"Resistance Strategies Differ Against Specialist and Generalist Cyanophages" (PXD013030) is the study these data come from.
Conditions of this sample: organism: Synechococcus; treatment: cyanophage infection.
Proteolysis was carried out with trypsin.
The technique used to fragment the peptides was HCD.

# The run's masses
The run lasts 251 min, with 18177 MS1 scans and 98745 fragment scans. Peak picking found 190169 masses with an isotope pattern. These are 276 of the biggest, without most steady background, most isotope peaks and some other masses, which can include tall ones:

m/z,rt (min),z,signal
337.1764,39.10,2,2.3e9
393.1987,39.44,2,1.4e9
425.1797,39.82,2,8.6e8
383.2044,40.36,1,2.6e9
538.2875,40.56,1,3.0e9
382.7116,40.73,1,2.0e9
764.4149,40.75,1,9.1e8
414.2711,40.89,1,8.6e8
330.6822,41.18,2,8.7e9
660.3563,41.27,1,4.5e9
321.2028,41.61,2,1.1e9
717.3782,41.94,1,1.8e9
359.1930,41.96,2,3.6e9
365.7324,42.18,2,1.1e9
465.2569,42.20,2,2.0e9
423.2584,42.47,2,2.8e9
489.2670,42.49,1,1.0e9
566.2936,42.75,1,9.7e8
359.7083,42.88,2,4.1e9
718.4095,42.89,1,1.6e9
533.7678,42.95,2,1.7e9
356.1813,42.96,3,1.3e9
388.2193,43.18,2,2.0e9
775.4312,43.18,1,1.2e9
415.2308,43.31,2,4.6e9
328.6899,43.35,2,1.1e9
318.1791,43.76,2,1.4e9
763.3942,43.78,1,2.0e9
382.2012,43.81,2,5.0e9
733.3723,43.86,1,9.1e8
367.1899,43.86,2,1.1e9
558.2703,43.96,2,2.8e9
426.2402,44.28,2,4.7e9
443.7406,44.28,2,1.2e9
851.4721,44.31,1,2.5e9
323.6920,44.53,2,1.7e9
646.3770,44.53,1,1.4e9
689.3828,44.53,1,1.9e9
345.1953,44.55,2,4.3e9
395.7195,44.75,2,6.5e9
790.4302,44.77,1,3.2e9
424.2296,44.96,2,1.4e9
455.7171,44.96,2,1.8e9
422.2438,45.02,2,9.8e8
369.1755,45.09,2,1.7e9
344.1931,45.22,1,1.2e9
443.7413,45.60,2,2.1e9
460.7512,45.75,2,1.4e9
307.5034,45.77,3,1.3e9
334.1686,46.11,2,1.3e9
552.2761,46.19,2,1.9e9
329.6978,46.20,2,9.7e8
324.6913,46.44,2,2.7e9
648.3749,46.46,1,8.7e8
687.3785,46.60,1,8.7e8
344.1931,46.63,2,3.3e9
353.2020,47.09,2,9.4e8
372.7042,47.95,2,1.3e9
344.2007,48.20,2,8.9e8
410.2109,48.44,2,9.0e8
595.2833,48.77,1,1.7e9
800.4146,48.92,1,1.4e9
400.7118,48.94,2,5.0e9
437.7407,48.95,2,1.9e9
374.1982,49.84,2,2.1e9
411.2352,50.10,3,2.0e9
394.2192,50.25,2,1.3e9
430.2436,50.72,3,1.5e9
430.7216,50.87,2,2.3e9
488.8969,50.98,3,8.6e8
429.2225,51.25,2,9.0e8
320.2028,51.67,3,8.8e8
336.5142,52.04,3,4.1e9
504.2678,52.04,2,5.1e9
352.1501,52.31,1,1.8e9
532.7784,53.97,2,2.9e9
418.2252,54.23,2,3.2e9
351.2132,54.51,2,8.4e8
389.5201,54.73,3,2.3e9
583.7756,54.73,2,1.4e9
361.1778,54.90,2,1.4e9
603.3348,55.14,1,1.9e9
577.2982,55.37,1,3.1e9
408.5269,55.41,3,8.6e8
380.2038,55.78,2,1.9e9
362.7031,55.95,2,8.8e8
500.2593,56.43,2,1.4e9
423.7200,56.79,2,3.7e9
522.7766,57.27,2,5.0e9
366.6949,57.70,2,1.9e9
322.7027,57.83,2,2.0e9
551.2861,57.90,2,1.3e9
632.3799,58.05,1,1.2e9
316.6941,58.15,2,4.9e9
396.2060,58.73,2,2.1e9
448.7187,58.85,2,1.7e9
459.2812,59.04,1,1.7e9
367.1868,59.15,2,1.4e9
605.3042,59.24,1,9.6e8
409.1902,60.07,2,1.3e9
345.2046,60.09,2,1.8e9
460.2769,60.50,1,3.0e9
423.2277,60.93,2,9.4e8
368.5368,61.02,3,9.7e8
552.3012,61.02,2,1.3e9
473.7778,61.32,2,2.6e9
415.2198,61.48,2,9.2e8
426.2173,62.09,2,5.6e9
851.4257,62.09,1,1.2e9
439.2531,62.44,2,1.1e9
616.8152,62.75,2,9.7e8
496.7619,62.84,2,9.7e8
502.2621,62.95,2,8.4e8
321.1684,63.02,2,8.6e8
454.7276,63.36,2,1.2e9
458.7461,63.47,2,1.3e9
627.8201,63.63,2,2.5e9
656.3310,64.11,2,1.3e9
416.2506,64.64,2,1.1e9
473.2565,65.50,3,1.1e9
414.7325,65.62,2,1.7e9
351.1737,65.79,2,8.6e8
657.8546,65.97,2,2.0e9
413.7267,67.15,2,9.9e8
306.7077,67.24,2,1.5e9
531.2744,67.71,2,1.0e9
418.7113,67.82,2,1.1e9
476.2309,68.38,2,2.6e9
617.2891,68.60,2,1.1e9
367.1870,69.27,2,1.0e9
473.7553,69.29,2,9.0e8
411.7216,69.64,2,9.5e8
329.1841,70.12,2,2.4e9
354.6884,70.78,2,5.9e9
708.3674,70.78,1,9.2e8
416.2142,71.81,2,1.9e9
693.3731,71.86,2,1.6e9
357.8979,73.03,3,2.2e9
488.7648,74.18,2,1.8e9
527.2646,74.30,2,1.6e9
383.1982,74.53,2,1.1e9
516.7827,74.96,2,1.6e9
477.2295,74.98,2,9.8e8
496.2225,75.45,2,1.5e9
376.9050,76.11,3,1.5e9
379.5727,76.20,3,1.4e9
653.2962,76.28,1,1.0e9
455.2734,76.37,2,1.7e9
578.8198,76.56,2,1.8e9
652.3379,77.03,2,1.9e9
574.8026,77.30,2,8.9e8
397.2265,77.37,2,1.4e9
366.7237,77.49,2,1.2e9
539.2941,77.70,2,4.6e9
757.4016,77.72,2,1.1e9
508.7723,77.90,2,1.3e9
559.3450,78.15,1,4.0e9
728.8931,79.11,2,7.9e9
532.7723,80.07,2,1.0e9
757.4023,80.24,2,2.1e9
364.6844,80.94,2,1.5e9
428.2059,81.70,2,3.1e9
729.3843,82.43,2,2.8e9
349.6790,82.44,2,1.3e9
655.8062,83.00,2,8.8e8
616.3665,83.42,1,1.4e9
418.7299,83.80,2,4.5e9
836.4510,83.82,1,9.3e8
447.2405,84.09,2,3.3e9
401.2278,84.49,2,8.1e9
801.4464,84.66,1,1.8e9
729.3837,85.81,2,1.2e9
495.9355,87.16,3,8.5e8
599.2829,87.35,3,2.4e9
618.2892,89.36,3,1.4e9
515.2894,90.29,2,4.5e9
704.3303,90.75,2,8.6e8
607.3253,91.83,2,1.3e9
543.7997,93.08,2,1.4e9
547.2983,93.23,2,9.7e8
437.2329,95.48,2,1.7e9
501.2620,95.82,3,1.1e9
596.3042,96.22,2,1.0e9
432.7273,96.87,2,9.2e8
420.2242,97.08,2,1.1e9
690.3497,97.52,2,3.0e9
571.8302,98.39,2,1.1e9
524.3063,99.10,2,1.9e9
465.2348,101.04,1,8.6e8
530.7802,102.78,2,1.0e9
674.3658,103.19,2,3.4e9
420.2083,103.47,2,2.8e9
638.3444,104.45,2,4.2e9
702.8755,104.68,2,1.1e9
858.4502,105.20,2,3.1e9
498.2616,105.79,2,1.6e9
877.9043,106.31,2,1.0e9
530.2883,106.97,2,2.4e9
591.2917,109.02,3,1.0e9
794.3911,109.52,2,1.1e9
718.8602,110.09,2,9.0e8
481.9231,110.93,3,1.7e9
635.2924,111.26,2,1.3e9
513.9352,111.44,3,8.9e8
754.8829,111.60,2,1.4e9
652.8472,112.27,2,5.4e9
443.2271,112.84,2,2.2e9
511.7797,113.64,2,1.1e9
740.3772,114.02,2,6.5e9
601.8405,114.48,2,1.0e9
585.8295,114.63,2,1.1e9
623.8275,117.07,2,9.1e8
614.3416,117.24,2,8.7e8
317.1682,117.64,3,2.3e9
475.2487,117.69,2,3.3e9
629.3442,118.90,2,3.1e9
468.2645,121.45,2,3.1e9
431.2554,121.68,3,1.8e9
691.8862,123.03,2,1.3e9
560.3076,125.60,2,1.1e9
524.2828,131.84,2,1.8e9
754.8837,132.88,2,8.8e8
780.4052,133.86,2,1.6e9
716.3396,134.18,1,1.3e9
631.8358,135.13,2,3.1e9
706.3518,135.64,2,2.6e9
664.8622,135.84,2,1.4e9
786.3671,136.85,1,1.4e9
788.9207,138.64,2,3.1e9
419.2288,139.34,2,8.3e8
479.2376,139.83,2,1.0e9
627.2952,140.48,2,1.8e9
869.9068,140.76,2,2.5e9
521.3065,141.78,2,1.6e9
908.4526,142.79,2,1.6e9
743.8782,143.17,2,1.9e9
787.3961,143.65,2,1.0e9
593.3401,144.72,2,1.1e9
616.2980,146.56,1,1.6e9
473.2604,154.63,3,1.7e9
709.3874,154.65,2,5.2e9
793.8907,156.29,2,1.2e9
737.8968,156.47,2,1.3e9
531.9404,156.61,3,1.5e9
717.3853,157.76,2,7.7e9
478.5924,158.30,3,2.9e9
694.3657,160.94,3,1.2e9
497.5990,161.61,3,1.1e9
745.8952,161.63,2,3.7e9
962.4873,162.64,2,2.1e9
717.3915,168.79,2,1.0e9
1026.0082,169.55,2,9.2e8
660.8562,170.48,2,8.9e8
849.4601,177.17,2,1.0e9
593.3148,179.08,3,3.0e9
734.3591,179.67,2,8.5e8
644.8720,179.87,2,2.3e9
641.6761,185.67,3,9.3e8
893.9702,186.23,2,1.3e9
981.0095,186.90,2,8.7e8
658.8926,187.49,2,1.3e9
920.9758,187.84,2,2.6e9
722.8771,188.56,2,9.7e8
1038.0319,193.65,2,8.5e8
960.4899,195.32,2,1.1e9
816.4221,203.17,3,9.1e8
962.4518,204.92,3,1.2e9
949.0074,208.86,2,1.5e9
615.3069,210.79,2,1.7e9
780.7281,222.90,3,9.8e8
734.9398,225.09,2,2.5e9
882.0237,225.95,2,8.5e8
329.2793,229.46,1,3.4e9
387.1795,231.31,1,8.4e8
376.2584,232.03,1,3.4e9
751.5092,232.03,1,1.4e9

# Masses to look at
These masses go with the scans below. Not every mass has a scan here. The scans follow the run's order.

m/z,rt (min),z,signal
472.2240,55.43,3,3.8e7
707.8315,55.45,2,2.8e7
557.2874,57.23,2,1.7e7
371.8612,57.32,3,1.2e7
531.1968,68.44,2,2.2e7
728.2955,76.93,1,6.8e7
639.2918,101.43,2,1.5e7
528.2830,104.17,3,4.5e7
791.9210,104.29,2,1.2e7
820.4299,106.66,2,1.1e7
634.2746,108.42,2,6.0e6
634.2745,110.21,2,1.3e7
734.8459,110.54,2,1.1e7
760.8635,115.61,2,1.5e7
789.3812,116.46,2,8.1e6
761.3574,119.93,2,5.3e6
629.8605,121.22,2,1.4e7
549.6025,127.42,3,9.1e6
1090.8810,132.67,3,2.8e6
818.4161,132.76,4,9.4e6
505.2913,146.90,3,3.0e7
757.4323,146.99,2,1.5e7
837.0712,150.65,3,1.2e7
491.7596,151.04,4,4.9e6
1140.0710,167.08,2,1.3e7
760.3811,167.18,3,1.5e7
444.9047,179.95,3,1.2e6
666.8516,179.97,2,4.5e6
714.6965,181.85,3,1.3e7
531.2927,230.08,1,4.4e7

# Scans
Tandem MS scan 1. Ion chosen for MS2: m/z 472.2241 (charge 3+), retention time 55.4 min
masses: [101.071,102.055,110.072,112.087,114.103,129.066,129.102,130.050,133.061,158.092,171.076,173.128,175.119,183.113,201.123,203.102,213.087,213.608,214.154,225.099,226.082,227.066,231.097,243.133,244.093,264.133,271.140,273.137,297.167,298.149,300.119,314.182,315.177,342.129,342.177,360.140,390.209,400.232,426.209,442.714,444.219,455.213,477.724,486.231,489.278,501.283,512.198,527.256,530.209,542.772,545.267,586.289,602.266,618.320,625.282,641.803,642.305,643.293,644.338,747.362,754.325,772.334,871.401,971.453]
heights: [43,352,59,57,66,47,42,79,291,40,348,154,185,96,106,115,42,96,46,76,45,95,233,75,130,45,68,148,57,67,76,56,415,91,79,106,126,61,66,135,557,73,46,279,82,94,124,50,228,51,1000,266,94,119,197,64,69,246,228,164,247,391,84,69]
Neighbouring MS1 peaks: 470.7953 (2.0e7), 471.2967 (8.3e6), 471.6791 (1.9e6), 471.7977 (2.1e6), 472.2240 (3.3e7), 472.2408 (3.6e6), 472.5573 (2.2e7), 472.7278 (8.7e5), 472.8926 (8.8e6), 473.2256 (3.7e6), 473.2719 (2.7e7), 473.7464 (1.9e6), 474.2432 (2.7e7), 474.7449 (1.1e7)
Sequences that fit:
1. DQSISHEEVTNR (near certain, 99%)
Fragment assignments: imm Q at 101.07 | imm E at 102.06 | imm H at 110.07 | imm R-NH3 at 112.09 | y(1)-NH3 at 158.09 | y(1) at 175.12 | b(2)-H2O at 226.08 | b(2)-NH3 at 227.07 | b(2) at 244.09 | y(3) at 390.21 | y(7)²⁺ at 442.71 | y(8)²⁺ at 486.23 | y(4) at 489.28 | y(9)²⁺ at 542.77 | y(10)²⁺ at 586.29 | y(5) at 618.32 | y(11)-NH3²⁺ at 641.80 | y(11)-NH3²⁺ isotope at 642.31 | y(6) at 747.36 | y(8) at 971.45

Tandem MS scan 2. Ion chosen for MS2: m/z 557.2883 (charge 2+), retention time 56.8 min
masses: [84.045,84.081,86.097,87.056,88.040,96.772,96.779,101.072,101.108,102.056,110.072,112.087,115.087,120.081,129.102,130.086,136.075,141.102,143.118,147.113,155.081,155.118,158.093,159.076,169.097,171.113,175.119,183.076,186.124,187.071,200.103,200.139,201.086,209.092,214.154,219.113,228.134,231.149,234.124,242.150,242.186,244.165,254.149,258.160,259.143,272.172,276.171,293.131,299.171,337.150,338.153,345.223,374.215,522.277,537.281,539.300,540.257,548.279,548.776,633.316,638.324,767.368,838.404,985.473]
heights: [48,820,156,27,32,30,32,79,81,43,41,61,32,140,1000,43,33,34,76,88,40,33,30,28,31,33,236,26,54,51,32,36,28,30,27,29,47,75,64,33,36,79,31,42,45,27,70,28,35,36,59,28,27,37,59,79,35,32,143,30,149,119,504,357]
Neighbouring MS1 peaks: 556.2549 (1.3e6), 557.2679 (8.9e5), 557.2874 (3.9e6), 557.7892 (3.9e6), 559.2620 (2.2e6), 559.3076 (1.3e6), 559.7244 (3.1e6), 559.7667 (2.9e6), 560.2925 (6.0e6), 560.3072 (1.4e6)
Sequences that fit:
1. KFAETYAQR (near certain, 99%)
Fragment assignments: imm E-H2O at 84.05 | imm K-NH3 at 84.08 | imm Q at 101.07 | a(1) at 101.11 | imm E at 102.06 | imm R-NH3 at 112.09 | imm F at 120.08 | imm Y at 136.08 | y(1)-NH3 at 158.09 | y(1) at 175.12 | b(2)-H2O at 258.16 | b(2)-NH3 at 259.14 | b(2) at 276.17 | y(3) at 374.22 | y(4) at 537.28 | prec-H2O²⁺ at 548.28 | prec-NH3²⁺ at 548.78 | y(5) at 638.32 | y(6) at 767.37 | y(7) at 838.40 | y(8) at 985.47

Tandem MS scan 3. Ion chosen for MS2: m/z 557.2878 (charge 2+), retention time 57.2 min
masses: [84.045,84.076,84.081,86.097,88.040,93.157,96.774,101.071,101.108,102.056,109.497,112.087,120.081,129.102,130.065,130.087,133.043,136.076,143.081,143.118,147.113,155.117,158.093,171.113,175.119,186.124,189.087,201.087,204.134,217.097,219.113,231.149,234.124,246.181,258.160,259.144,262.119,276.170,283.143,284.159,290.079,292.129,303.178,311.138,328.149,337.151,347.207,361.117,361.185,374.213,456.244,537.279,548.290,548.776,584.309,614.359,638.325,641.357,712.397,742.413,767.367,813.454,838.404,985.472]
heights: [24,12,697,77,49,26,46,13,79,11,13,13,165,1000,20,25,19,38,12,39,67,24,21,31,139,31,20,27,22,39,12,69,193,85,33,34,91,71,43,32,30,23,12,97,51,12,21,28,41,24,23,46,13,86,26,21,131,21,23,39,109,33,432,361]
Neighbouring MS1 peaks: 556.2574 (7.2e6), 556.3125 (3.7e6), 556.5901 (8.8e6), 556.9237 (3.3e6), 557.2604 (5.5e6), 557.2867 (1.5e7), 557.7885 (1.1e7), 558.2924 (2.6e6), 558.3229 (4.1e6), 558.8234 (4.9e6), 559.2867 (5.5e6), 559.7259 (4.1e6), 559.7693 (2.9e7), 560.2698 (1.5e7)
Same precursor as scan 2 and at about the same time. Recurring here: scan 2's b(2), y(1), y(3), y(4), y(5), y(6), y(7) and y(8).
Sequences that fit:
1. KFAETYAQR (near certain, 99%)
Fragment assignments: imm E-H2O at 84.05 | imm K-NH3 at 84.08 | imm Q at 101.07 | a(1) at 101.11 | imm E at 102.06 | imm R-NH3 at 112.09 | imm F at 120.08 | imm Y at 136.08 | y(1)-NH3 at 158.09 | y(1) at 175.12 | b(2)-H2O at 258.16 | b(2)-NH3 at 259.14 | b(2) at 276.17 | y(2) at 303.18 | b(3) at 347.21 | y(3) at 374.21 | y(4) at 537.28 | prec-NH3²⁺ at 548.78 | y(5) at 638.33 | y(6) at 767.37 | y(7) at 838.40 | y(8) at 985.47

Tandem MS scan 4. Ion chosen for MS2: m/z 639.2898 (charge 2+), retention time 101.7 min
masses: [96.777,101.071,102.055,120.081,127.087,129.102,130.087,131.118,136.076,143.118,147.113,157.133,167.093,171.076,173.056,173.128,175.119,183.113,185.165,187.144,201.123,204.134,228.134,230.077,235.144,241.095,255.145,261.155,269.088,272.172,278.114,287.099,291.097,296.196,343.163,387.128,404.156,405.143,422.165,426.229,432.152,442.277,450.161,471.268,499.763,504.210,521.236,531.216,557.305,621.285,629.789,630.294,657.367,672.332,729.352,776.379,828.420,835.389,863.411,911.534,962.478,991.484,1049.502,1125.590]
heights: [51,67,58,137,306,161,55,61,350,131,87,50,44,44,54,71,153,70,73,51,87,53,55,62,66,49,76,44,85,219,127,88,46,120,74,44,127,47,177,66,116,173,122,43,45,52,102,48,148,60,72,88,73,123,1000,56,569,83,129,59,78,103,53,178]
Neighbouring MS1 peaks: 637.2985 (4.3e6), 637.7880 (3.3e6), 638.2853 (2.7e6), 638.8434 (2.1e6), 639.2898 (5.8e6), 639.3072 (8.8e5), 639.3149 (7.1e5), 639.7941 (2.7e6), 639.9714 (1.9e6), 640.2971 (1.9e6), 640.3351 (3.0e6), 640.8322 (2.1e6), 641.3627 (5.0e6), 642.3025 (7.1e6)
Sequences that fit:
1. GDGGYVGDDGLPR (near certain, 99%)
Fragment assignments: imm Y at 136.08 | b(2) at 173.06 | y(1) at 175.12 | b(3) at 230.08 | y(2)-NH3 at 255.15 | b(4)-H2O at 269.09 | y(2) at 272.17 | internal GGY at 278.11 | b(4) at 287.10 | a(5) at 422.17 | b(5)-H2O at 432.15 | y(4) at 442.28 | b(5) at 450.16 | b(6)-H2O at 531.22 | y(5) at 557.31 | y(6) at 672.33 | y(7) at 729.35 | y(8) at 828.42 | y(9) at 991.48

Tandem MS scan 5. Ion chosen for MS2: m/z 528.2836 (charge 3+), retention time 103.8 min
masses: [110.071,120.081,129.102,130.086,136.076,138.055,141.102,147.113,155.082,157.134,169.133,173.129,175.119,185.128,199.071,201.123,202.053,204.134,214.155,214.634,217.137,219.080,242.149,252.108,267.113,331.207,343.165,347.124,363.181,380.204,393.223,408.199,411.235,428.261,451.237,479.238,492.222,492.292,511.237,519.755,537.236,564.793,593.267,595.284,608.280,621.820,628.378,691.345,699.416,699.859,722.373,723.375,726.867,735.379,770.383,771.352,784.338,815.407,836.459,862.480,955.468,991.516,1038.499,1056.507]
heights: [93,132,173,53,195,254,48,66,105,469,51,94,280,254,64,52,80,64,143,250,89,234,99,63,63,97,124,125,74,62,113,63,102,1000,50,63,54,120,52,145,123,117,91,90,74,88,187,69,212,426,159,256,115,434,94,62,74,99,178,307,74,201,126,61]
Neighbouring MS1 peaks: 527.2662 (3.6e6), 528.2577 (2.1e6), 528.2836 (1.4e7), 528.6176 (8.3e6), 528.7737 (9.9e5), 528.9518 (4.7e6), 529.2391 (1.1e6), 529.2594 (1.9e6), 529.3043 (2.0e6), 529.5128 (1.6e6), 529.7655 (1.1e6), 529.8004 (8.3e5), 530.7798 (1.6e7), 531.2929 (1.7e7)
Sequences that fit:
1. IAGVNHEYATVPGVR (near certain, 99%)
Fragment assignments: imm H at 110.07 | imm Y at 136.08 | internal PG at 155.08 | a(2) at 157.13 | internal TV-CO at 173.13 | y(1) at 175.12 | b(2) at 185.13 | internal TV at 201.12 | a(3) at 214.16 | y(4)²⁺ at 214.63 | b(3) at 242.15 | internal NH at 252.11 | y(3) at 331.21 | internal GVNH at 408.20 | y(4)-NH3 at 411.24 | y(4) at 428.26 | b(10)-H2O²⁺ at 519.76 | y(10)²⁺ at 564.79 | y(11)²⁺ at 621.82 | y(6) at 628.38 | y(13)-NH3²⁺ at 691.35 | y(7) at 699.42 | y(13)²⁺ at 699.86 | y(14)-NH3²⁺ at 726.87 | y(14)²⁺ at 735.38 | y(8) at 862.48 | b(9) at 955.47 | y(9) at 991.52 | b(10)-H2O at 1038.50 | b(10) at 1056.51

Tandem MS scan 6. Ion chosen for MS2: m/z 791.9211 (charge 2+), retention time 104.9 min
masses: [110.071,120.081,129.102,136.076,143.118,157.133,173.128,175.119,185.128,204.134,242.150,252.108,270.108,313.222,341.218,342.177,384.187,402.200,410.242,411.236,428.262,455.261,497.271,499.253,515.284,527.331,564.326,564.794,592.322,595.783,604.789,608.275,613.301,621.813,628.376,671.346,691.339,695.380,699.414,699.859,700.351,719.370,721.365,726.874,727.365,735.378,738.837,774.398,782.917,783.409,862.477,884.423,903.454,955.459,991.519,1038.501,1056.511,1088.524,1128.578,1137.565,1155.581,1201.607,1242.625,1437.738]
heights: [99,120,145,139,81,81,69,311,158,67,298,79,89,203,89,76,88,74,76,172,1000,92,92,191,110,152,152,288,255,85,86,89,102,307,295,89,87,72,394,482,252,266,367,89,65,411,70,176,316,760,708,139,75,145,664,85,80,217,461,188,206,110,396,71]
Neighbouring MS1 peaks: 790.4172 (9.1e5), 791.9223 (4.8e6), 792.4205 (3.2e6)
Same neutral mass as scan 5, in a different charge state. The peaks in common include that scan's y(6), y(7), y(8), y(9), y(10)²⁺, y(11)²⁺, y(13)²⁺ and y(14)²⁺.
Sequences that fit:
1. IAGVNHEYATVPGVR (near certain, 99%)
Fragment assignments: imm H at 110.07 | imm Y at 136.08 | a(2) at 157.13 | y(1) at 175.12 | b(2) at 185.13 | b(3) at 242.15 | internal NH at 252.11 | a(4) at 313.22 | b(4) at 341.22 | internal AGVN at 342.18 | y(4)-NH3 at 411.24 | y(4) at 428.26 | b(5) at 455.26 | y(5) at 527.33 | a(6) at 564.33 | y(10)²⁺ at 564.79 | b(6) at 592.32 | y(11)-NH3²⁺ at 613.30 | y(11)²⁺ at 621.81 | y(6) at 628.38 | y(12)²⁺ at 671.35 | y(7) at 699.41 | y(13)²⁺ at 699.86 | b(7) at 721.37 | y(14)²⁺ at 735.38 | prec-H2O²⁺ at 782.92 | prec-NH3²⁺ at 783.41 | y(8) at 862.48 | b(8) at 884.42 | b(9) at 955.46 | y(9) at 991.52 | b(10)-H2O at 1038.50 | b(10) at 1056.51 | y(10) at 1128.58 | b(11)-H2O at 1137.57 | b(11) at 1155.58 | y(11) at 1242.63

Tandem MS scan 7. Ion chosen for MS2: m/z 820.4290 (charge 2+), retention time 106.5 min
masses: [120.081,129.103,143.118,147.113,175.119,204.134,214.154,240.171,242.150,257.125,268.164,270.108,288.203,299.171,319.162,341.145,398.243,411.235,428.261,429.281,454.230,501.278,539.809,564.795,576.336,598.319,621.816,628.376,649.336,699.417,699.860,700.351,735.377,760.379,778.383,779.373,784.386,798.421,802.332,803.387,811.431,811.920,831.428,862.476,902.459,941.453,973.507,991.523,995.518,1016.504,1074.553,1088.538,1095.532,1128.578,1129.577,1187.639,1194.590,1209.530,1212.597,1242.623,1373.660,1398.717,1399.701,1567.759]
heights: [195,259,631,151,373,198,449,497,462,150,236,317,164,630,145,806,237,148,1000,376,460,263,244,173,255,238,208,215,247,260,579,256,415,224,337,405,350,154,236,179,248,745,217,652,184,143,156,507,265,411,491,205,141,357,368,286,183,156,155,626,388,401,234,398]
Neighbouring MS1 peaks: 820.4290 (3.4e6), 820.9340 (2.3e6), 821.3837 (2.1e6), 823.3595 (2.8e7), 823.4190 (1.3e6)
Relative to scan 5, the neutral mass is about 57.01 Da heavier. Shared peaks include that scan's y(6), y(7), y(8), y(9), y(10)²⁺, y(11)²⁺, y(13)²⁺ and y(14)²⁺. Shifted by that mass: that scan's b(2) to 242.15, b(3) to 299.17.
Sequences that fit:
1. (cam)-IAGVNHEYATVPGVR (very likely, 85%)
2. something else (long shot, 15%)
Fragment assignments: a(1) at 143.12 | y(1) at 175.12 | a(2) at 214.15 | b(2) at 242.15 | b(3) at 299.17 | b(4) at 398.24 | y(4)-NH3 at 411.24 | y(4) at 428.26 | y(10)²⁺ at 564.80 | y(11)²⁺ at 621.82 | y(6) at 628.38 | b(6) at 649.34 | y(7) at 699.42 | y(13)²⁺ at 699.86 | y(14)²⁺ at 735.38 | b(7)-H2O at 760.38 | b(7) at 778.38 | prec-H2O²⁺ at 811.43 | prec-NH3²⁺ at 811.92 | y(8) at 862.48 | b(8) at 941.45 | y(9)-H2O at 973.51 | y(9) at 991.52 | b(10)-H2O at 1095.53 | y(10) at 1128.58 | y(10) isotope at 1129.58 | b(11)-H2O at 1194.59 | b(11) at 1212.60 | y(11) at 1242.62 | y(13) at 1398.72

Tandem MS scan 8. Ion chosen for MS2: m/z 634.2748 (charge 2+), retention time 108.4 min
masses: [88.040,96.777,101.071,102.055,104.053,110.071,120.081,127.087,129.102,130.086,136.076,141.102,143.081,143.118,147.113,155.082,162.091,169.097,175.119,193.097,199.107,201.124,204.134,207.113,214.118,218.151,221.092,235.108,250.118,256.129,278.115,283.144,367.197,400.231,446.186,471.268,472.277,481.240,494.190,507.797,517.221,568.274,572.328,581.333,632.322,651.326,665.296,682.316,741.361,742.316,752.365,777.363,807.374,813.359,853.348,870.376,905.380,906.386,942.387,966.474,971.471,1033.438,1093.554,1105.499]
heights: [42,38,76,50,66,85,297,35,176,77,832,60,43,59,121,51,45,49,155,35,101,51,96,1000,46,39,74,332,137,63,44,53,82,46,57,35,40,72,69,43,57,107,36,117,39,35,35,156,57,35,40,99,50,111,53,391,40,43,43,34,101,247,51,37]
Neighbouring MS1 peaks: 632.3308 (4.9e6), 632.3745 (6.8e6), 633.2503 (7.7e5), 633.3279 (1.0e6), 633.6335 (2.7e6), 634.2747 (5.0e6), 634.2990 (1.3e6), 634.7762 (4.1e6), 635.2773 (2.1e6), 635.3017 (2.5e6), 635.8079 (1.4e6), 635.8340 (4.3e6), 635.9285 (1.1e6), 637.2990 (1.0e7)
Sequences that fit: no reliable match

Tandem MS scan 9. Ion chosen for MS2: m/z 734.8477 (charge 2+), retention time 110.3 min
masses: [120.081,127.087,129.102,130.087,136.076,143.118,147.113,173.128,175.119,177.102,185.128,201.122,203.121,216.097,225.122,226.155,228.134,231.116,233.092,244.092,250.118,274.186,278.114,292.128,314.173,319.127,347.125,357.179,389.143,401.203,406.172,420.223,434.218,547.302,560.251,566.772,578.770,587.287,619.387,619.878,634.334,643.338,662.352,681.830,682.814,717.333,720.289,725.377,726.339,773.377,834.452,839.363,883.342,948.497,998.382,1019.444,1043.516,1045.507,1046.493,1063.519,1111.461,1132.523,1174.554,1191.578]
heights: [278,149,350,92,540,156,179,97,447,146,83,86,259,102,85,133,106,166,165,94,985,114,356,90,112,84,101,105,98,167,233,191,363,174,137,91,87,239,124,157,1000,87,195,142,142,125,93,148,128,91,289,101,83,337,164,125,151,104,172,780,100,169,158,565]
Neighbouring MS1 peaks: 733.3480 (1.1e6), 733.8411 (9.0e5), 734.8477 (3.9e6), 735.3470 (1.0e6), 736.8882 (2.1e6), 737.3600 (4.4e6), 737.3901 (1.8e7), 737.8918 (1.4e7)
Sequences that fit:
1. NYQDNTVSLC(cam)VR (near certain, 99%)
Fragment assignments: imm Y at 136.08 | internal TV-CO at 173.13 | y(1) at 175.12 | internal TV at 201.12 | internal NT at 216.10 | internal QD at 244.09 | a(2) at 250.12 | y(2) at 274.19 | b(2) at 278.11 | internal YQ at 292.13 | b(3)-NH3 at 389.14 | b(3) at 406.17 | y(3) at 434.22 | y(4) at 547.30 | y(10)-H2O²⁺ at 587.29 | y(5) at 634.33 | prec-NH3²⁺ at 726.34 | y(7) at 834.45 | y(8) at 948.50 | y(9)-H2O at 1045.51 | y(9)-NH3 at 1046.49 | y(9) at 1063.52 | y(10)-NH3 at 1174.55 | y(10) at 1191.58

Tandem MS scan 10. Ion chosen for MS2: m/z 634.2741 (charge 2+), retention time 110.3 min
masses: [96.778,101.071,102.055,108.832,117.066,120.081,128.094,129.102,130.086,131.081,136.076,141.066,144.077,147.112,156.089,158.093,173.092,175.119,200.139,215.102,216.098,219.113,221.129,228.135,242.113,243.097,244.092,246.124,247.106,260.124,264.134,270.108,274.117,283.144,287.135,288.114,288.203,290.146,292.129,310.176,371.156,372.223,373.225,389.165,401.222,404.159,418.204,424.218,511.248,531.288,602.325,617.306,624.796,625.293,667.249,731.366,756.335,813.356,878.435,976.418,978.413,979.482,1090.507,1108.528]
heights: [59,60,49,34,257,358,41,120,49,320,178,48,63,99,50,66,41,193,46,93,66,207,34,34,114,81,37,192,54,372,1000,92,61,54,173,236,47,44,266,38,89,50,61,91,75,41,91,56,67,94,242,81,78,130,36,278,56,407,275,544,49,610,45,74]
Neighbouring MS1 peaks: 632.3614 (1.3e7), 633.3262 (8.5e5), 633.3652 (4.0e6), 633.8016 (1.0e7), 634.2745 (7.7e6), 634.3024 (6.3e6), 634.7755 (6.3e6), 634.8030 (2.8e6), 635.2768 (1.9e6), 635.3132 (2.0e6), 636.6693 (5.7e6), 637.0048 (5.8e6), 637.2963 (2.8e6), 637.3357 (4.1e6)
Sequences that fit:
1. (cam)-SFYGMNSNYK (likely, 65%)
2. something else (long shot, 35%)
Fragment assignments: a(1) at 117.07 | imm F at 120.08 | y(1)-H2O at 129.10 | y(1)-NH3 at 130.09 | imm Y at 136.08 | y(1) at 147.11 | a(2) at 264.13 | b(2)-H2O at 274.12 | b(2) at 292.13 | y(2) at 310.18 | y(3) at 424.22 | y(4) at 511.25 | y(5) at 625.29 | y(6) at 756.34 | y(7) at 813.36 | y(8) at 976.42

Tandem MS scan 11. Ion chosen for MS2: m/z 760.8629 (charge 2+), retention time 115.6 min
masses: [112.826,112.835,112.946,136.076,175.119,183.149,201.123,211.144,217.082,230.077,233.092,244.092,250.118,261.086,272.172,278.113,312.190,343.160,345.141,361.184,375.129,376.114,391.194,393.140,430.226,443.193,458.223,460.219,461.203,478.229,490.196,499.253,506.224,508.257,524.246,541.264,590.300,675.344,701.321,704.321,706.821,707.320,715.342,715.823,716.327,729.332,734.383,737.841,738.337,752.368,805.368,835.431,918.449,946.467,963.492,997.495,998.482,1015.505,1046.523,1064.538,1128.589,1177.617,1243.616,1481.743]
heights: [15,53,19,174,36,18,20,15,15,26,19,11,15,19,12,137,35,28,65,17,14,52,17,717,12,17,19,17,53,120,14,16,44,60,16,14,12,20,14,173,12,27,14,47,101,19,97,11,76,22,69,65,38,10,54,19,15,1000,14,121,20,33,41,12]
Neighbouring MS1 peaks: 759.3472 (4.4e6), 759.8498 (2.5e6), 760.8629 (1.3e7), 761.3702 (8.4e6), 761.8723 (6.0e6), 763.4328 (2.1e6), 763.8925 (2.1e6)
Sequences that fit:
1. YNDIPLTPSESER (near certain, 98%)
Fragment assignments: imm Y at 136.08 | y(1) at 175.12 | internal IP-CO at 183.15 | internal IP at 211.14 | internal SE at 217.08 | internal ND at 230.08 | a(2) at 250.12 | b(2)-NH3 at 261.09 | b(2) at 278.11 | internal PLT at 312.19 | internal NDI at 343.16 | b(3)-H2O at 375.13 | b(3)-NH3 at 376.11 | y(3) at 391.19 | b(3) at 393.14 | a(4) at 478.23 | y(9)-H2O²⁺ at 499.25 | b(4) at 506.22 | y(9)²⁺ at 508.26 | y(6) at 704.32 | y(7) at 805.37 | y(8) at 918.45 | y(9)-H2O at 997.50 | y(9)-NH3 at 998.48 | y(9) at 1015.51 | y(10) at 1128.59 | y(11) at 1243.62

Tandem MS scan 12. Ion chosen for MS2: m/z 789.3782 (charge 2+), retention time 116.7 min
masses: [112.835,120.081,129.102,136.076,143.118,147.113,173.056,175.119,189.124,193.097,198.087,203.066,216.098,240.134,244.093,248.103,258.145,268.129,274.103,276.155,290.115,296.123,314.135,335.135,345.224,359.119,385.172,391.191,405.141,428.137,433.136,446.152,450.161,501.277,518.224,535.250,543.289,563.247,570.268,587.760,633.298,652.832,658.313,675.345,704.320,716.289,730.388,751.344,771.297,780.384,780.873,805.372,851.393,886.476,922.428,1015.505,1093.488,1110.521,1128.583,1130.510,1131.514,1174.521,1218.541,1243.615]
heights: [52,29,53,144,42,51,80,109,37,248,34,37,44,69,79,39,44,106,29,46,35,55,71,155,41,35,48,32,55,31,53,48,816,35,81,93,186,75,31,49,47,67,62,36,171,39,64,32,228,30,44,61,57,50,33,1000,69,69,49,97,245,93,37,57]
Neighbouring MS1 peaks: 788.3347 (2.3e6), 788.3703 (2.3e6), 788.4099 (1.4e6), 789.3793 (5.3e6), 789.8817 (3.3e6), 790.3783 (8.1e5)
Compared with scan 11, the neutral mass is about 57.03 Da heavier. Recurring here: that scan's y(1), y(3), y(6), y(7), y(9), y(10) and y(11). Moved by the same mass: that scan's b(2) to 335.14, b(3) to 450.16, b(4) to 563.25.
Sequences that fit:
1. (cam)-YNDIPLTPSESER (likely, 70%)
2. something else (long shot, 30%)
Fragment assignments: imm Y at 136.08 | y(1) at 175.12 | a(1) at 193.10 | internal PSE-H2O at 296.12 | internal PSE at 314.14 | b(2) at 335.14 | y(3) at 391.19 | b(3)-NH3 at 433.14 | b(3) at 450.16 | a(4) at 535.25 | b(4) at 563.25 | y(6) at 704.32 | y(7) at 805.37 | y(9) at 1015.51 | y(10) at 1128.58 | y(11) at 1243.62

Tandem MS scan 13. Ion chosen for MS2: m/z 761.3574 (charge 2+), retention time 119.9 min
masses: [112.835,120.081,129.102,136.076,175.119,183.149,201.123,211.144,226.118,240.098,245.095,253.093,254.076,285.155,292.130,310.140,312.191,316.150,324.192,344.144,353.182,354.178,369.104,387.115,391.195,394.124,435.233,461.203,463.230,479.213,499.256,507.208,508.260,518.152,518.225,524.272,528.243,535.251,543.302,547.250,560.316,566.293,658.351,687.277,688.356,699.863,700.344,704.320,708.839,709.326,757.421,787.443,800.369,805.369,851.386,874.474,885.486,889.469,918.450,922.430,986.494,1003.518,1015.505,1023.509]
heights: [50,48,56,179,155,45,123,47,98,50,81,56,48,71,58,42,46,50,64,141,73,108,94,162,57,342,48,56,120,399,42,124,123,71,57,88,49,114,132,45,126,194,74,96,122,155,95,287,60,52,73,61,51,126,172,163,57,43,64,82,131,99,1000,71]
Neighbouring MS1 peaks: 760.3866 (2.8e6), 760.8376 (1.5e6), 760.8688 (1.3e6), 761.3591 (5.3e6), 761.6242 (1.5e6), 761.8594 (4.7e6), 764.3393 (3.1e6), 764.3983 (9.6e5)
Against scan 11, the neutral mass is about 0.99 Da heavier. Recurring here: scan 11's y(1), y(3), y(6), y(7), y(8), y(9) and y(9)²⁺. Shifted by that mass: that scan's b(3) to 394.12, b(4) to 507.21.
Sequences that fit:
1. YN(deam)DIPLTPSESER (near certain, 98%)
Fragment assignments: imm Y at 136.08 | y(1) at 175.12 | internal PLT at 312.19 | internal N(deam)DI at 344.14 | y(3) at 391.20 | b(3) at 394.12 | a(4) at 479.21 | y(9)-H2O²⁺ at 499.26 | b(4) at 507.21 | y(9)²⁺ at 508.26 | y(6) at 704.32 | y(7) at 805.37 | y(8) at 918.45 | y(9) at 1015.51

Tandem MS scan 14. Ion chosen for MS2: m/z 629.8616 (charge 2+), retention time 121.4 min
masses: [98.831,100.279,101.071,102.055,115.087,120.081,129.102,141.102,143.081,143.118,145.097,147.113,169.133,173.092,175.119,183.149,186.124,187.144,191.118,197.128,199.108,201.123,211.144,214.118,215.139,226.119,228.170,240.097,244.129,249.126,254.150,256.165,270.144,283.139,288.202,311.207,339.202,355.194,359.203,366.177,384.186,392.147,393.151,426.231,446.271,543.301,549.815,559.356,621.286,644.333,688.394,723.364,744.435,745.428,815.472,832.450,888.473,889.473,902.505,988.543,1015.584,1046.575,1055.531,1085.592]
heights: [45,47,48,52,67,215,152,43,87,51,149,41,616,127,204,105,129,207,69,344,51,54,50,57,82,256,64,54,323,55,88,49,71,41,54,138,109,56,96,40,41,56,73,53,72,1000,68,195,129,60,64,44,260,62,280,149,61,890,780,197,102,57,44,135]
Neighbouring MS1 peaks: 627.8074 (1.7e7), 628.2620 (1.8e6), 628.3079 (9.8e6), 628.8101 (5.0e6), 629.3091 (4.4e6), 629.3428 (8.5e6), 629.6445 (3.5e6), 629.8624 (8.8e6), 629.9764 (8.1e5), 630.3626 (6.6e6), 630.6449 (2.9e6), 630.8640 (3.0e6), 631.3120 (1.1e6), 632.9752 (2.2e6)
Sequences that fit:
1. AATISANASAIIR (near certain, 99%)
Fragment assignments: a(2) at 115.09 | b(2) at 143.08 | y(1) at 175.12 | b(3)-H2O at 226.12 | b(3) at 244.13 | y(2) at 288.20 | b(4)-H2O at 339.20 | b(5)-H2O at 426.23 | y(11)-H2O²⁺ at 549.82 | y(5) at 559.36 | y(7) at 744.44 | y(8) at 815.47 | y(9) at 902.51 | y(10) at 1015.58

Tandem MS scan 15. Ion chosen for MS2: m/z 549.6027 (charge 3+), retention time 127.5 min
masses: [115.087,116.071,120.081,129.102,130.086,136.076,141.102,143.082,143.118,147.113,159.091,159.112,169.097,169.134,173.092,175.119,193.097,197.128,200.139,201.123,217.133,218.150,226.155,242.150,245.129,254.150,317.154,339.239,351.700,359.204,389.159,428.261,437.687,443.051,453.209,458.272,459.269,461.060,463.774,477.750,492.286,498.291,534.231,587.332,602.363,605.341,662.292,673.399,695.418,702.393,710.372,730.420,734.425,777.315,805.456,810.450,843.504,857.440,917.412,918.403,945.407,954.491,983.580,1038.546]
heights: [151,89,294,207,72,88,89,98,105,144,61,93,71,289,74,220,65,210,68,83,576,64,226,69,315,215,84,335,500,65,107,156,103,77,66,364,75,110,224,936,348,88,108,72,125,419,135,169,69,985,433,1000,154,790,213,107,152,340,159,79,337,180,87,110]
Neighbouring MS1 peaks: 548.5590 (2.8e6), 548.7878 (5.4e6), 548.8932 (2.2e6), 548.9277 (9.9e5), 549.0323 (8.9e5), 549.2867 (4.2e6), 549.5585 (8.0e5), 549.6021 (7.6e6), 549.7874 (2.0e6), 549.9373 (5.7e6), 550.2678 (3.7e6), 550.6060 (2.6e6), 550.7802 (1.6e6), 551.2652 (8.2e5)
Sequences that fit:
1. DRFDQDPAPFVSRP (near certain, 99%)
Fragment assignments: y(1) at 116.07 | imm F at 120.08 | y(6)²⁺ at 351.70 | y(3) at 359.20 | b(6)²⁺ at 389.16 | b(7)²⁺ at 437.69 | y(4) at 458.27 | b(4) at 534.23 | y(5)-H2O at 587.33 | y(5) at 605.34 | b(5) at 662.29 | y(6) at 702.39 | b(6) at 777.32 | a(8) at 917.41 | b(8) at 945.41

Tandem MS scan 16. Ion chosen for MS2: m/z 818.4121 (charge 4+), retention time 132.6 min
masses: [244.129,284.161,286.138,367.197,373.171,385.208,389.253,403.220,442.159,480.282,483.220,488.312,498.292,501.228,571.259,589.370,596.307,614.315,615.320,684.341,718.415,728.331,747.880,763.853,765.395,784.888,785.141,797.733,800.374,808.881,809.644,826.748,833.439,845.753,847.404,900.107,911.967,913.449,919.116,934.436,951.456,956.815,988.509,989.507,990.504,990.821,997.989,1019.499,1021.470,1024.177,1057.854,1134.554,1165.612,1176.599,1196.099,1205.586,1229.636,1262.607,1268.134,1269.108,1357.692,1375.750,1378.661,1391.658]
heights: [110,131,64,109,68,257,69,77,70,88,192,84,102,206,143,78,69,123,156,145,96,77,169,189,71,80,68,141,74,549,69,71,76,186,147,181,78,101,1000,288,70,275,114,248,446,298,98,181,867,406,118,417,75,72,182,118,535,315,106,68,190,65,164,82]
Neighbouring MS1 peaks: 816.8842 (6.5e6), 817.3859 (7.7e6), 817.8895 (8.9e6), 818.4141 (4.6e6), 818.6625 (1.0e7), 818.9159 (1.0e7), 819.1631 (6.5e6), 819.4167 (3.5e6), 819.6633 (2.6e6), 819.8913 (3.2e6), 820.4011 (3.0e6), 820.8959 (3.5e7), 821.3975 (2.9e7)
Sequences that fit:
1. VTTTIGYGSPNK(cam)GDTAGVHGAPLGEDETVLTR (toss-up, 50%)
2. VTTTIGYGSPNKGD(cam)TAGVHGAPLGEDETVLTR (long shot, 20%)
3. something else (long shot, 30%)
Too few site-determining ions to place the modification firmly.
Fragment assignments, assuming the first: b(3)-H2O at 284.16 | b(4)-H2O at 385.21 | y(3) at 389.25 | b(4) at 403.22 | y(4) at 488.31 | b(5)-H2O at 498.29 | y(5) at 589.37 | y(11)²⁺ at 615.32 | y(6) at 718.42 | y(14)²⁺ at 747.88 | y(22)³⁺ at 765.40 | y(23)³⁺ at 797.73 | y(24)³⁺ at 826.75 | y(7) at 833.44 | y(25)³⁺ at 845.75 | y(26)³⁺ at 900.11 | y(18)²⁺ at 911.97 | y(27)³⁺ at 919.12 | y(28)³⁺ at 956.82 | y(29)³⁺ at 990.50 | y(20)²⁺ at 997.99 | y(9) at 1019.50 | y(30)³⁺ at 1024.18 | y(31)³⁺ at 1057.85 | y(23)²⁺ at 1196.10 | y(11) at 1229.64 | y(25)²⁺ at 1268.13 | y(13) at 1357.69

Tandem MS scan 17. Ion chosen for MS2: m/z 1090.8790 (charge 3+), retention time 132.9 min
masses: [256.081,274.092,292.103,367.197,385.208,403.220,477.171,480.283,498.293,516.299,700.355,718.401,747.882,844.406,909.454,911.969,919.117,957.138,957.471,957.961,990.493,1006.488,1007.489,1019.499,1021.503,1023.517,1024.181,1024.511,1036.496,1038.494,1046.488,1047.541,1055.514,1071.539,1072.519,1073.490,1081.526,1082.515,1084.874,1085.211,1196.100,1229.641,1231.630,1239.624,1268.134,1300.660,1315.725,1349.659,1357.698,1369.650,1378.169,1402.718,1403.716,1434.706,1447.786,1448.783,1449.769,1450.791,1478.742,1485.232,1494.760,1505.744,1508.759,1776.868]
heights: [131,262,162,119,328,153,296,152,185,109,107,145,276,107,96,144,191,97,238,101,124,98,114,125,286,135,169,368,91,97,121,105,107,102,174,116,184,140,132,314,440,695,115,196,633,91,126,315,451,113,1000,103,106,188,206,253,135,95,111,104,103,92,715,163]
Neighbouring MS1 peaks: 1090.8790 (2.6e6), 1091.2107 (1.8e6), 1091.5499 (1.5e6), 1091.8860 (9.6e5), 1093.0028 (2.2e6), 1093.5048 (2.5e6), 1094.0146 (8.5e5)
Sequences that fit:
1. VTTTIGYGSPNK(cam)GDTAGVHGAPLGEDETVLTR (long shot, 20%)
2. VTTTIGYGSPNKGD(cam)TAGVHGAPLGEDETVLTR (long shot, 15%)
3. something else (likely, 65%)
Too few site-determining ions to place the modification firmly.
Fragment assignments, assuming the first: b(4)-H2O at 385.21 | b(4) at 403.22 | b(5)-H2O at 498.29 | b(5) at 516.30 | y(6) at 718.40 | y(14)²⁺ at 747.88 | y(18)²⁺ at 911.97 | b(19)²⁺ at 957.47 | y(29)³⁺ at 990.49 | y(9) at 1019.50 | b(21)²⁺ at 1021.50 | y(30)³⁺ at 1024.18 | y(30)³⁺ isotope at 1024.51 | prec-H2O³⁺ at 1084.87 | prec-NH3³⁺ at 1085.21 | y(23)²⁺ at 1196.10 | y(11) at 1229.64 | y(24)²⁺ at 1239.62 | y(25)²⁺ at 1268.13 | y(26)²⁺ at 1349.66 | y(13) at 1357.70 | y(27)-NH3²⁺ at 1369.65 | y(27)²⁺ at 1378.17 | y(28)²⁺ at 1434.71 | y(29)²⁺ at 1485.23 | y(14) at 1494.76 | b(18) at 1776.87

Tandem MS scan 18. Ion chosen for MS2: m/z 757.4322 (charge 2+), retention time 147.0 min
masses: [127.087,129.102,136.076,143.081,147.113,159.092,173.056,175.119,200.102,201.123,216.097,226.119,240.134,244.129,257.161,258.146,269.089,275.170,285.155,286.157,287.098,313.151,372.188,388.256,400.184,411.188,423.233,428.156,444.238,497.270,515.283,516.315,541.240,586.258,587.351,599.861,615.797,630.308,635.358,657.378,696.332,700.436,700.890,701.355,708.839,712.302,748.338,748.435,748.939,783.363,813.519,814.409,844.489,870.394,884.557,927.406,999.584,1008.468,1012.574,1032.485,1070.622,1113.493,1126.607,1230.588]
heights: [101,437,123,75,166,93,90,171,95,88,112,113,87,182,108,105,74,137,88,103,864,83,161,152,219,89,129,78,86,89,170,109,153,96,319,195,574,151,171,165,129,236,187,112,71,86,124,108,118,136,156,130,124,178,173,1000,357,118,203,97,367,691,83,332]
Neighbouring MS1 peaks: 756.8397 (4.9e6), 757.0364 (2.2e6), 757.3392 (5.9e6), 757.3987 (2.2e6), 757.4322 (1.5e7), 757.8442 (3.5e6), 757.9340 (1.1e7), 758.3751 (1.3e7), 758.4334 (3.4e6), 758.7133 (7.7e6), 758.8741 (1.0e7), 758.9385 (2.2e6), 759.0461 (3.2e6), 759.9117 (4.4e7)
Sequences that fit:
1. LSDKADALIAQLQK (near certain, 99%)
Fragment assignments: y(1)-H2O at 129.10 | y(1) at 147.11 | b(2) at 201.12 | y(2)-H2O at 257.16 | y(2)-NH3 at 258.15 | y(2) at 275.17 | y(3) at 388.26 | b(5)-H2O at 497.27 | b(5) at 515.28 | y(4) at 516.32 | y(5) at 587.35 | y(11)²⁺ at 599.86 | b(6) at 630.31 | y(12)²⁺ at 657.38 | y(6) at 700.44 | y(13)²⁺ at 700.89 | prec-H2O²⁺ at 748.44 | prec-H2O²⁺ isotope at 748.94 | y(7) at 813.52 | y(8) at 884.56 | y(9) at 999.58 | y(10) at 1070.62 | b(11) at 1126.61

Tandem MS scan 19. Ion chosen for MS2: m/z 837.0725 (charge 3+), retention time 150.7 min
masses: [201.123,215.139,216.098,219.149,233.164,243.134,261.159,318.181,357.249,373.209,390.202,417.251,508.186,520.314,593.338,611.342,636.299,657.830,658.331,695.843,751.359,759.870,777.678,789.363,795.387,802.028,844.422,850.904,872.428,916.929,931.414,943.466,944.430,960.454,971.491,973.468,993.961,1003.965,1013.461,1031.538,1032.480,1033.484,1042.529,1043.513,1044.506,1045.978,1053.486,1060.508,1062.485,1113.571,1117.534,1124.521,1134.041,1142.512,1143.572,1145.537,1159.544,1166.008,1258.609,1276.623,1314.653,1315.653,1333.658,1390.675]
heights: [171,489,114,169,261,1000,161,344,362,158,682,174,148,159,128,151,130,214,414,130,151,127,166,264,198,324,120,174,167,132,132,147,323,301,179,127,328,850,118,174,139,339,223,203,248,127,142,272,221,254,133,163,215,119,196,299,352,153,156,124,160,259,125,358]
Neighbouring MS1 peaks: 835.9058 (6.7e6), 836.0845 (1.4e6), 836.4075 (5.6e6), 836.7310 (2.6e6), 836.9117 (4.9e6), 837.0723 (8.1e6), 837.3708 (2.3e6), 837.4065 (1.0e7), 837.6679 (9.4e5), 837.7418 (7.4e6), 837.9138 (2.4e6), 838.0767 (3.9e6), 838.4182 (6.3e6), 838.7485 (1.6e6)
Sequences that fit:
1. LEFLSSDQAQGGYAAANHEYPLK (near certain, 99%)
Fragment assignments: internal LS at 201.12 | a(2) at 215.14 | internal FL-CO at 233.16 | b(2) at 243.13 | internal FL at 261.16 | y(3) at 357.25 | b(3) at 390.20 | y(4) at 520.31 | y(12)-H2O²⁺ at 658.33 | y(13)²⁺ at 695.84 | y(14)-NH3²⁺ at 751.36 | y(14)²⁺ at 759.87 | y(15)²⁺ at 795.39 | y(16)-NH3²⁺ at 850.90 | y(17)²⁺ at 916.93 | y(18)²⁺ at 960.45 | y(8) at 971.49 | b(9)-H2O at 973.47 | y(19)²⁺ at 1003.97 | y(9) at 1042.53 | y(20)²⁺ at 1060.51 | y(10) at 1113.57 | y(21)²⁺ at 1134.04 | y(11)-H2O at 1258.61 | y(11) at 1276.62 | y(12)-H2O at 1315.65 | y(12) at 1333.66 | y(13) at 1390.68

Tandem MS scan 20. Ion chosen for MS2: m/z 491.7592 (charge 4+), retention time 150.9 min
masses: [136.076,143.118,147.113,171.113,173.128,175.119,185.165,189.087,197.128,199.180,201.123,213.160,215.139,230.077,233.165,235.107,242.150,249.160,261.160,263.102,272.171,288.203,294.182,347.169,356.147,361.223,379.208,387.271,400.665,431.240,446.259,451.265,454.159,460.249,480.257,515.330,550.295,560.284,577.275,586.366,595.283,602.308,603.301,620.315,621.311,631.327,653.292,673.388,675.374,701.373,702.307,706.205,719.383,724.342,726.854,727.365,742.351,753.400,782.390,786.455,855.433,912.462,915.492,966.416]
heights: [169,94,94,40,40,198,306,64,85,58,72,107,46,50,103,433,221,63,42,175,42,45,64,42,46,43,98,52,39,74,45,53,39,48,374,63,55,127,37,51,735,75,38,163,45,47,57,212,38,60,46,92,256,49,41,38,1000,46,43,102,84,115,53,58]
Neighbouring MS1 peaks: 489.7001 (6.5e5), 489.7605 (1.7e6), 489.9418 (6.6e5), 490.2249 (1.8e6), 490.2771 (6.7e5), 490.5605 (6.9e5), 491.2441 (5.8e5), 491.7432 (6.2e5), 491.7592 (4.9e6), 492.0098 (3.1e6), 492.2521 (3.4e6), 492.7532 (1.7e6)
Sequences that fit:
1. VLVEAHSEPSELLEHFK (very likely, 90%)
Fragment assignments: y(1) at 147.11 | a(2) at 185.17 | b(2) at 213.16 | y(2) at 294.18 | y(3) at 431.24 | y(9)²⁺ at 550.30 | y(4) at 560.28 | y(12)²⁺ at 726.85 | y(6) at 786.46 | y(7) at 915.49
Further peaks fit a co-eluting peptide: QFAPEEVSAQVLR/3 at m/z 491.93, with y(1) at 175.12 | y(2) at 288.20 | b(3) at 347.17 | y(3) at 387.27 | y(4) at 515.33 | y(5) at 586.37 | b(6) at 702.31

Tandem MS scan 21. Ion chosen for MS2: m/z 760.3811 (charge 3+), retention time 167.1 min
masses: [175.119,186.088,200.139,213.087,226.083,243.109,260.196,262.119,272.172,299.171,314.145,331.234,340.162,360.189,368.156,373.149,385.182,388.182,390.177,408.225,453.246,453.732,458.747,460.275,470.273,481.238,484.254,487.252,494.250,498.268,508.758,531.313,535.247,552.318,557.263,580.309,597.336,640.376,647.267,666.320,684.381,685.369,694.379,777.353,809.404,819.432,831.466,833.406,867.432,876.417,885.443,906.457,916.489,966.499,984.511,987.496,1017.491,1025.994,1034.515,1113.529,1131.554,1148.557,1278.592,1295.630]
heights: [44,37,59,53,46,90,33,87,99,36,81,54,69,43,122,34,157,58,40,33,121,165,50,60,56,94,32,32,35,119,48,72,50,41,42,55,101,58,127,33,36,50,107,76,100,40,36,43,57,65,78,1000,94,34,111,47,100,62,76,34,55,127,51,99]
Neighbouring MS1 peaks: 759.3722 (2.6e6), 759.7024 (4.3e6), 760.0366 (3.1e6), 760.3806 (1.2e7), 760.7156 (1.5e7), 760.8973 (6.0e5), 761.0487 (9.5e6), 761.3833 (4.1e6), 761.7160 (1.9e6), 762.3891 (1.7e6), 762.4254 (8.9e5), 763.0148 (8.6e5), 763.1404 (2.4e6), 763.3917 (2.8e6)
Sequences that fit:
1. AGANAIVSGSGVFNQPDYAEAIK (near certain, 99%)
Fragment assignments: internal AN at 186.09 | internal PD at 213.09 | internal NQ at 243.11 | y(2) at 260.20 | internal FN at 262.12 | internal NAI at 299.17 | b(4) at 314.15 | y(3) at 331.23 | internal NQP at 340.16 | b(5)-NH3 at 368.16 | b(5) at 385.18 | internal FNQ at 390.18 | y(8)²⁺ at 453.73 | y(4) at 460.28 | a(6) at 470.27 | b(6)-NH3 at 481.24 | b(6) at 498.27 | y(9)-H2O²⁺ at 508.76 | y(5) at 531.31 | b(7)-NH3 at 580.31 | b(7) at 597.34 | internal PDYAEA at 647.27 | y(6) at 694.38 | y(7) at 809.40 | b(11)-H2O at 867.43 | b(11) at 885.44 | y(8) at 906.46 | b(12)-H2O at 966.50 | b(12) at 984.51 | y(9)-NH3 at 1017.49 | y(9) at 1034.52 | y(10) at 1148.56 | y(11)-NH3 at 1278.59 | y(11) at 1295.63

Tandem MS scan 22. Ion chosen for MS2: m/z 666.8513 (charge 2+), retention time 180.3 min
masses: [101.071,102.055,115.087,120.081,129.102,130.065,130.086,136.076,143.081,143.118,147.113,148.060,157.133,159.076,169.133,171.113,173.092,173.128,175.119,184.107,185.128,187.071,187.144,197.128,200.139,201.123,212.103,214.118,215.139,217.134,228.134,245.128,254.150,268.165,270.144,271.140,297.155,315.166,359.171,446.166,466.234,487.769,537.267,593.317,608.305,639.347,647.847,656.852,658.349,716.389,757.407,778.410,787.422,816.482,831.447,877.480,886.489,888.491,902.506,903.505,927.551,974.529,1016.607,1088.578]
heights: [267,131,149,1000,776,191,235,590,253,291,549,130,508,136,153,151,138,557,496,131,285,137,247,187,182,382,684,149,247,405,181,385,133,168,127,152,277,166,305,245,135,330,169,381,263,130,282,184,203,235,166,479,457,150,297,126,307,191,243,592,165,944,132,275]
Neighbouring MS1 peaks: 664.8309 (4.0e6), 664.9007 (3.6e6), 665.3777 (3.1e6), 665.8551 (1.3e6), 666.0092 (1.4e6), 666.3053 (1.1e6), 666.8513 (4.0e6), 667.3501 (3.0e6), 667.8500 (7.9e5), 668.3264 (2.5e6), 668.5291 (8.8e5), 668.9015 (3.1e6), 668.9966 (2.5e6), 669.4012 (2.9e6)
Sequences that fit:
1. FPNPVGLAAGFDK (near certain, 99%)
Fragment assignments: imm F at 120.08 | y(1)-H2O at 129.10 | y(1)-NH3 at 130.09 | y(1) at 147.11 | a(2) at 217.13 | b(2) at 245.13 | internal PVG at 254.15 | b(3) at 359.17 | y(4) at 466.23 | y(10)²⁺ at 487.77 | y(5) at 537.27 | y(12)²⁺ at 593.32 | y(6) at 608.31 | y(8) at 778.41 | y(9) at 877.48 | y(10) at 974.53 | y(11) at 1088.58

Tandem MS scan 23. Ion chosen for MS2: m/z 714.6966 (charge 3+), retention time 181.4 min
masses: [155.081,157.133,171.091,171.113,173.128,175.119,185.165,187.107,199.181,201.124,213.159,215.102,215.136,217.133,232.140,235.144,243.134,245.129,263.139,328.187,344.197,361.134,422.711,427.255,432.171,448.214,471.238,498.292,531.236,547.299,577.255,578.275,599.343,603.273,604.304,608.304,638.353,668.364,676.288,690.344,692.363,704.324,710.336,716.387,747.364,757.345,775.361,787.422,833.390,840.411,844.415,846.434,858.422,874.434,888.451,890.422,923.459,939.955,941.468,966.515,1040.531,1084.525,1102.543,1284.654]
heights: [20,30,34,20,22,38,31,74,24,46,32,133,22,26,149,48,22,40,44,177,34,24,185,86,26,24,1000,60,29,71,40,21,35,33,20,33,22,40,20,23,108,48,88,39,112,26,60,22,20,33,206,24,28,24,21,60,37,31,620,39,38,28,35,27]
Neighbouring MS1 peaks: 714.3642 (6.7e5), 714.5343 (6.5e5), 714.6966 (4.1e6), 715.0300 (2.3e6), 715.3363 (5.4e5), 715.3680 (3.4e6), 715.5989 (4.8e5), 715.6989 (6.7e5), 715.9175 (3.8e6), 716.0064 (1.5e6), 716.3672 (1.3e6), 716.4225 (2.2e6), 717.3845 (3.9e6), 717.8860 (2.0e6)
Sequences that fit:
1. DVIVATGSDPFVPPGIETDGR (near certain, 99%)
Fragment assignments: internal PG at 155.08 | internal VA at 171.11 | y(1) at 175.12 | internal VI-CO at 185.17 | a(2) at 187.11 | internal VI at 213.16 | b(2) at 215.10 | internal PF-CO at 217.13 | y(2) at 232.14 | internal IE at 243.13 | internal PF at 245.13 | b(3) at 328.19 | internal PFV at 344.20 | internal TGSD at 361.13 | y(8)²⁺ at 422.71 | b(4) at 427.26 | y(4) at 448.21 | y(9)²⁺ at 471.24 | b(5) at 498.29 | y(5) at 577.26 | b(6) at 599.34 | b(7)-H2O at 638.35 | y(6) at 690.34 | y(7) at 747.36 | b(9)-H2O at 840.41 | y(8) at 844.42 | b(9) at 858.42 | y(9)-H2O at 923.46 | y(9) at 941.47 | y(10) at 1040.53 | b(11)-H2O at 1084.53 | b(11) at 1102.54 | y(12) at 1284.65

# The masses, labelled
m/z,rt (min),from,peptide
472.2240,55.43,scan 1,DQSISHEEVTNR
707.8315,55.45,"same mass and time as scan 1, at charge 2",DQSISHEEVTNR
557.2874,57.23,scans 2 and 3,KFAETYAQR
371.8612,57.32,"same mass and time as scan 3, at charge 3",KFAETYAQR
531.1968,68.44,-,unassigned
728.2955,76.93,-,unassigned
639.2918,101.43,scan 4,GDGGYVGDDGLPR
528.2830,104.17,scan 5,IAGVNHEYATVPGVR
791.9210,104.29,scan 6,IAGVNHEYATVPGVR
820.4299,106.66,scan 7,(cam)-IAGVNHEYATVPGVR
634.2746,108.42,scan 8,unassigned
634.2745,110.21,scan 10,(cam)-SFYGMNSNYK (uncertain)
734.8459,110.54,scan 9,NYQDNTVSLC(cam)VR
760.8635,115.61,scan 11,YNDIPLTPSESER
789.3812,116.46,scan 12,(cam)-YNDIPLTPSESER (uncertain)
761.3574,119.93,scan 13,YN(deam)DIPLTPSESER
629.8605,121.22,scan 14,AATISANASAIIR
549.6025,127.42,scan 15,DRFDQDPAPFVSRP
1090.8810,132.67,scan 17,VTTTIGYGSPNK(cam)GDTAGVHGAPLGEDETVLTR (only a guess)
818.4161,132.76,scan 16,VTTTIGYGSPNK(cam)GDTAGVHGAPLGEDETVLTR (uncertain)
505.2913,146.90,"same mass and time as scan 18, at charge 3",LSDKADALIAQLQK
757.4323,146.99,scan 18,LSDKADALIAQLQK
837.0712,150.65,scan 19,LEFLSSDQAQGGYAAANHEYPLK
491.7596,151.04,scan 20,VLVEAHSEPSELLEHFK
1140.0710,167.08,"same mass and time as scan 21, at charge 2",AGANAIVSGSGVFNQPDYAEAIK
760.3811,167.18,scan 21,AGANAIVSGSGVFNQPDYAEAIK
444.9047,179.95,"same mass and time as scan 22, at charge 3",FPNPVGLAAGFDK
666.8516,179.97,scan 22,FPNPVGLAAGFDK
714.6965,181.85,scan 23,DVIVATGSDPFVPPGIETDGR
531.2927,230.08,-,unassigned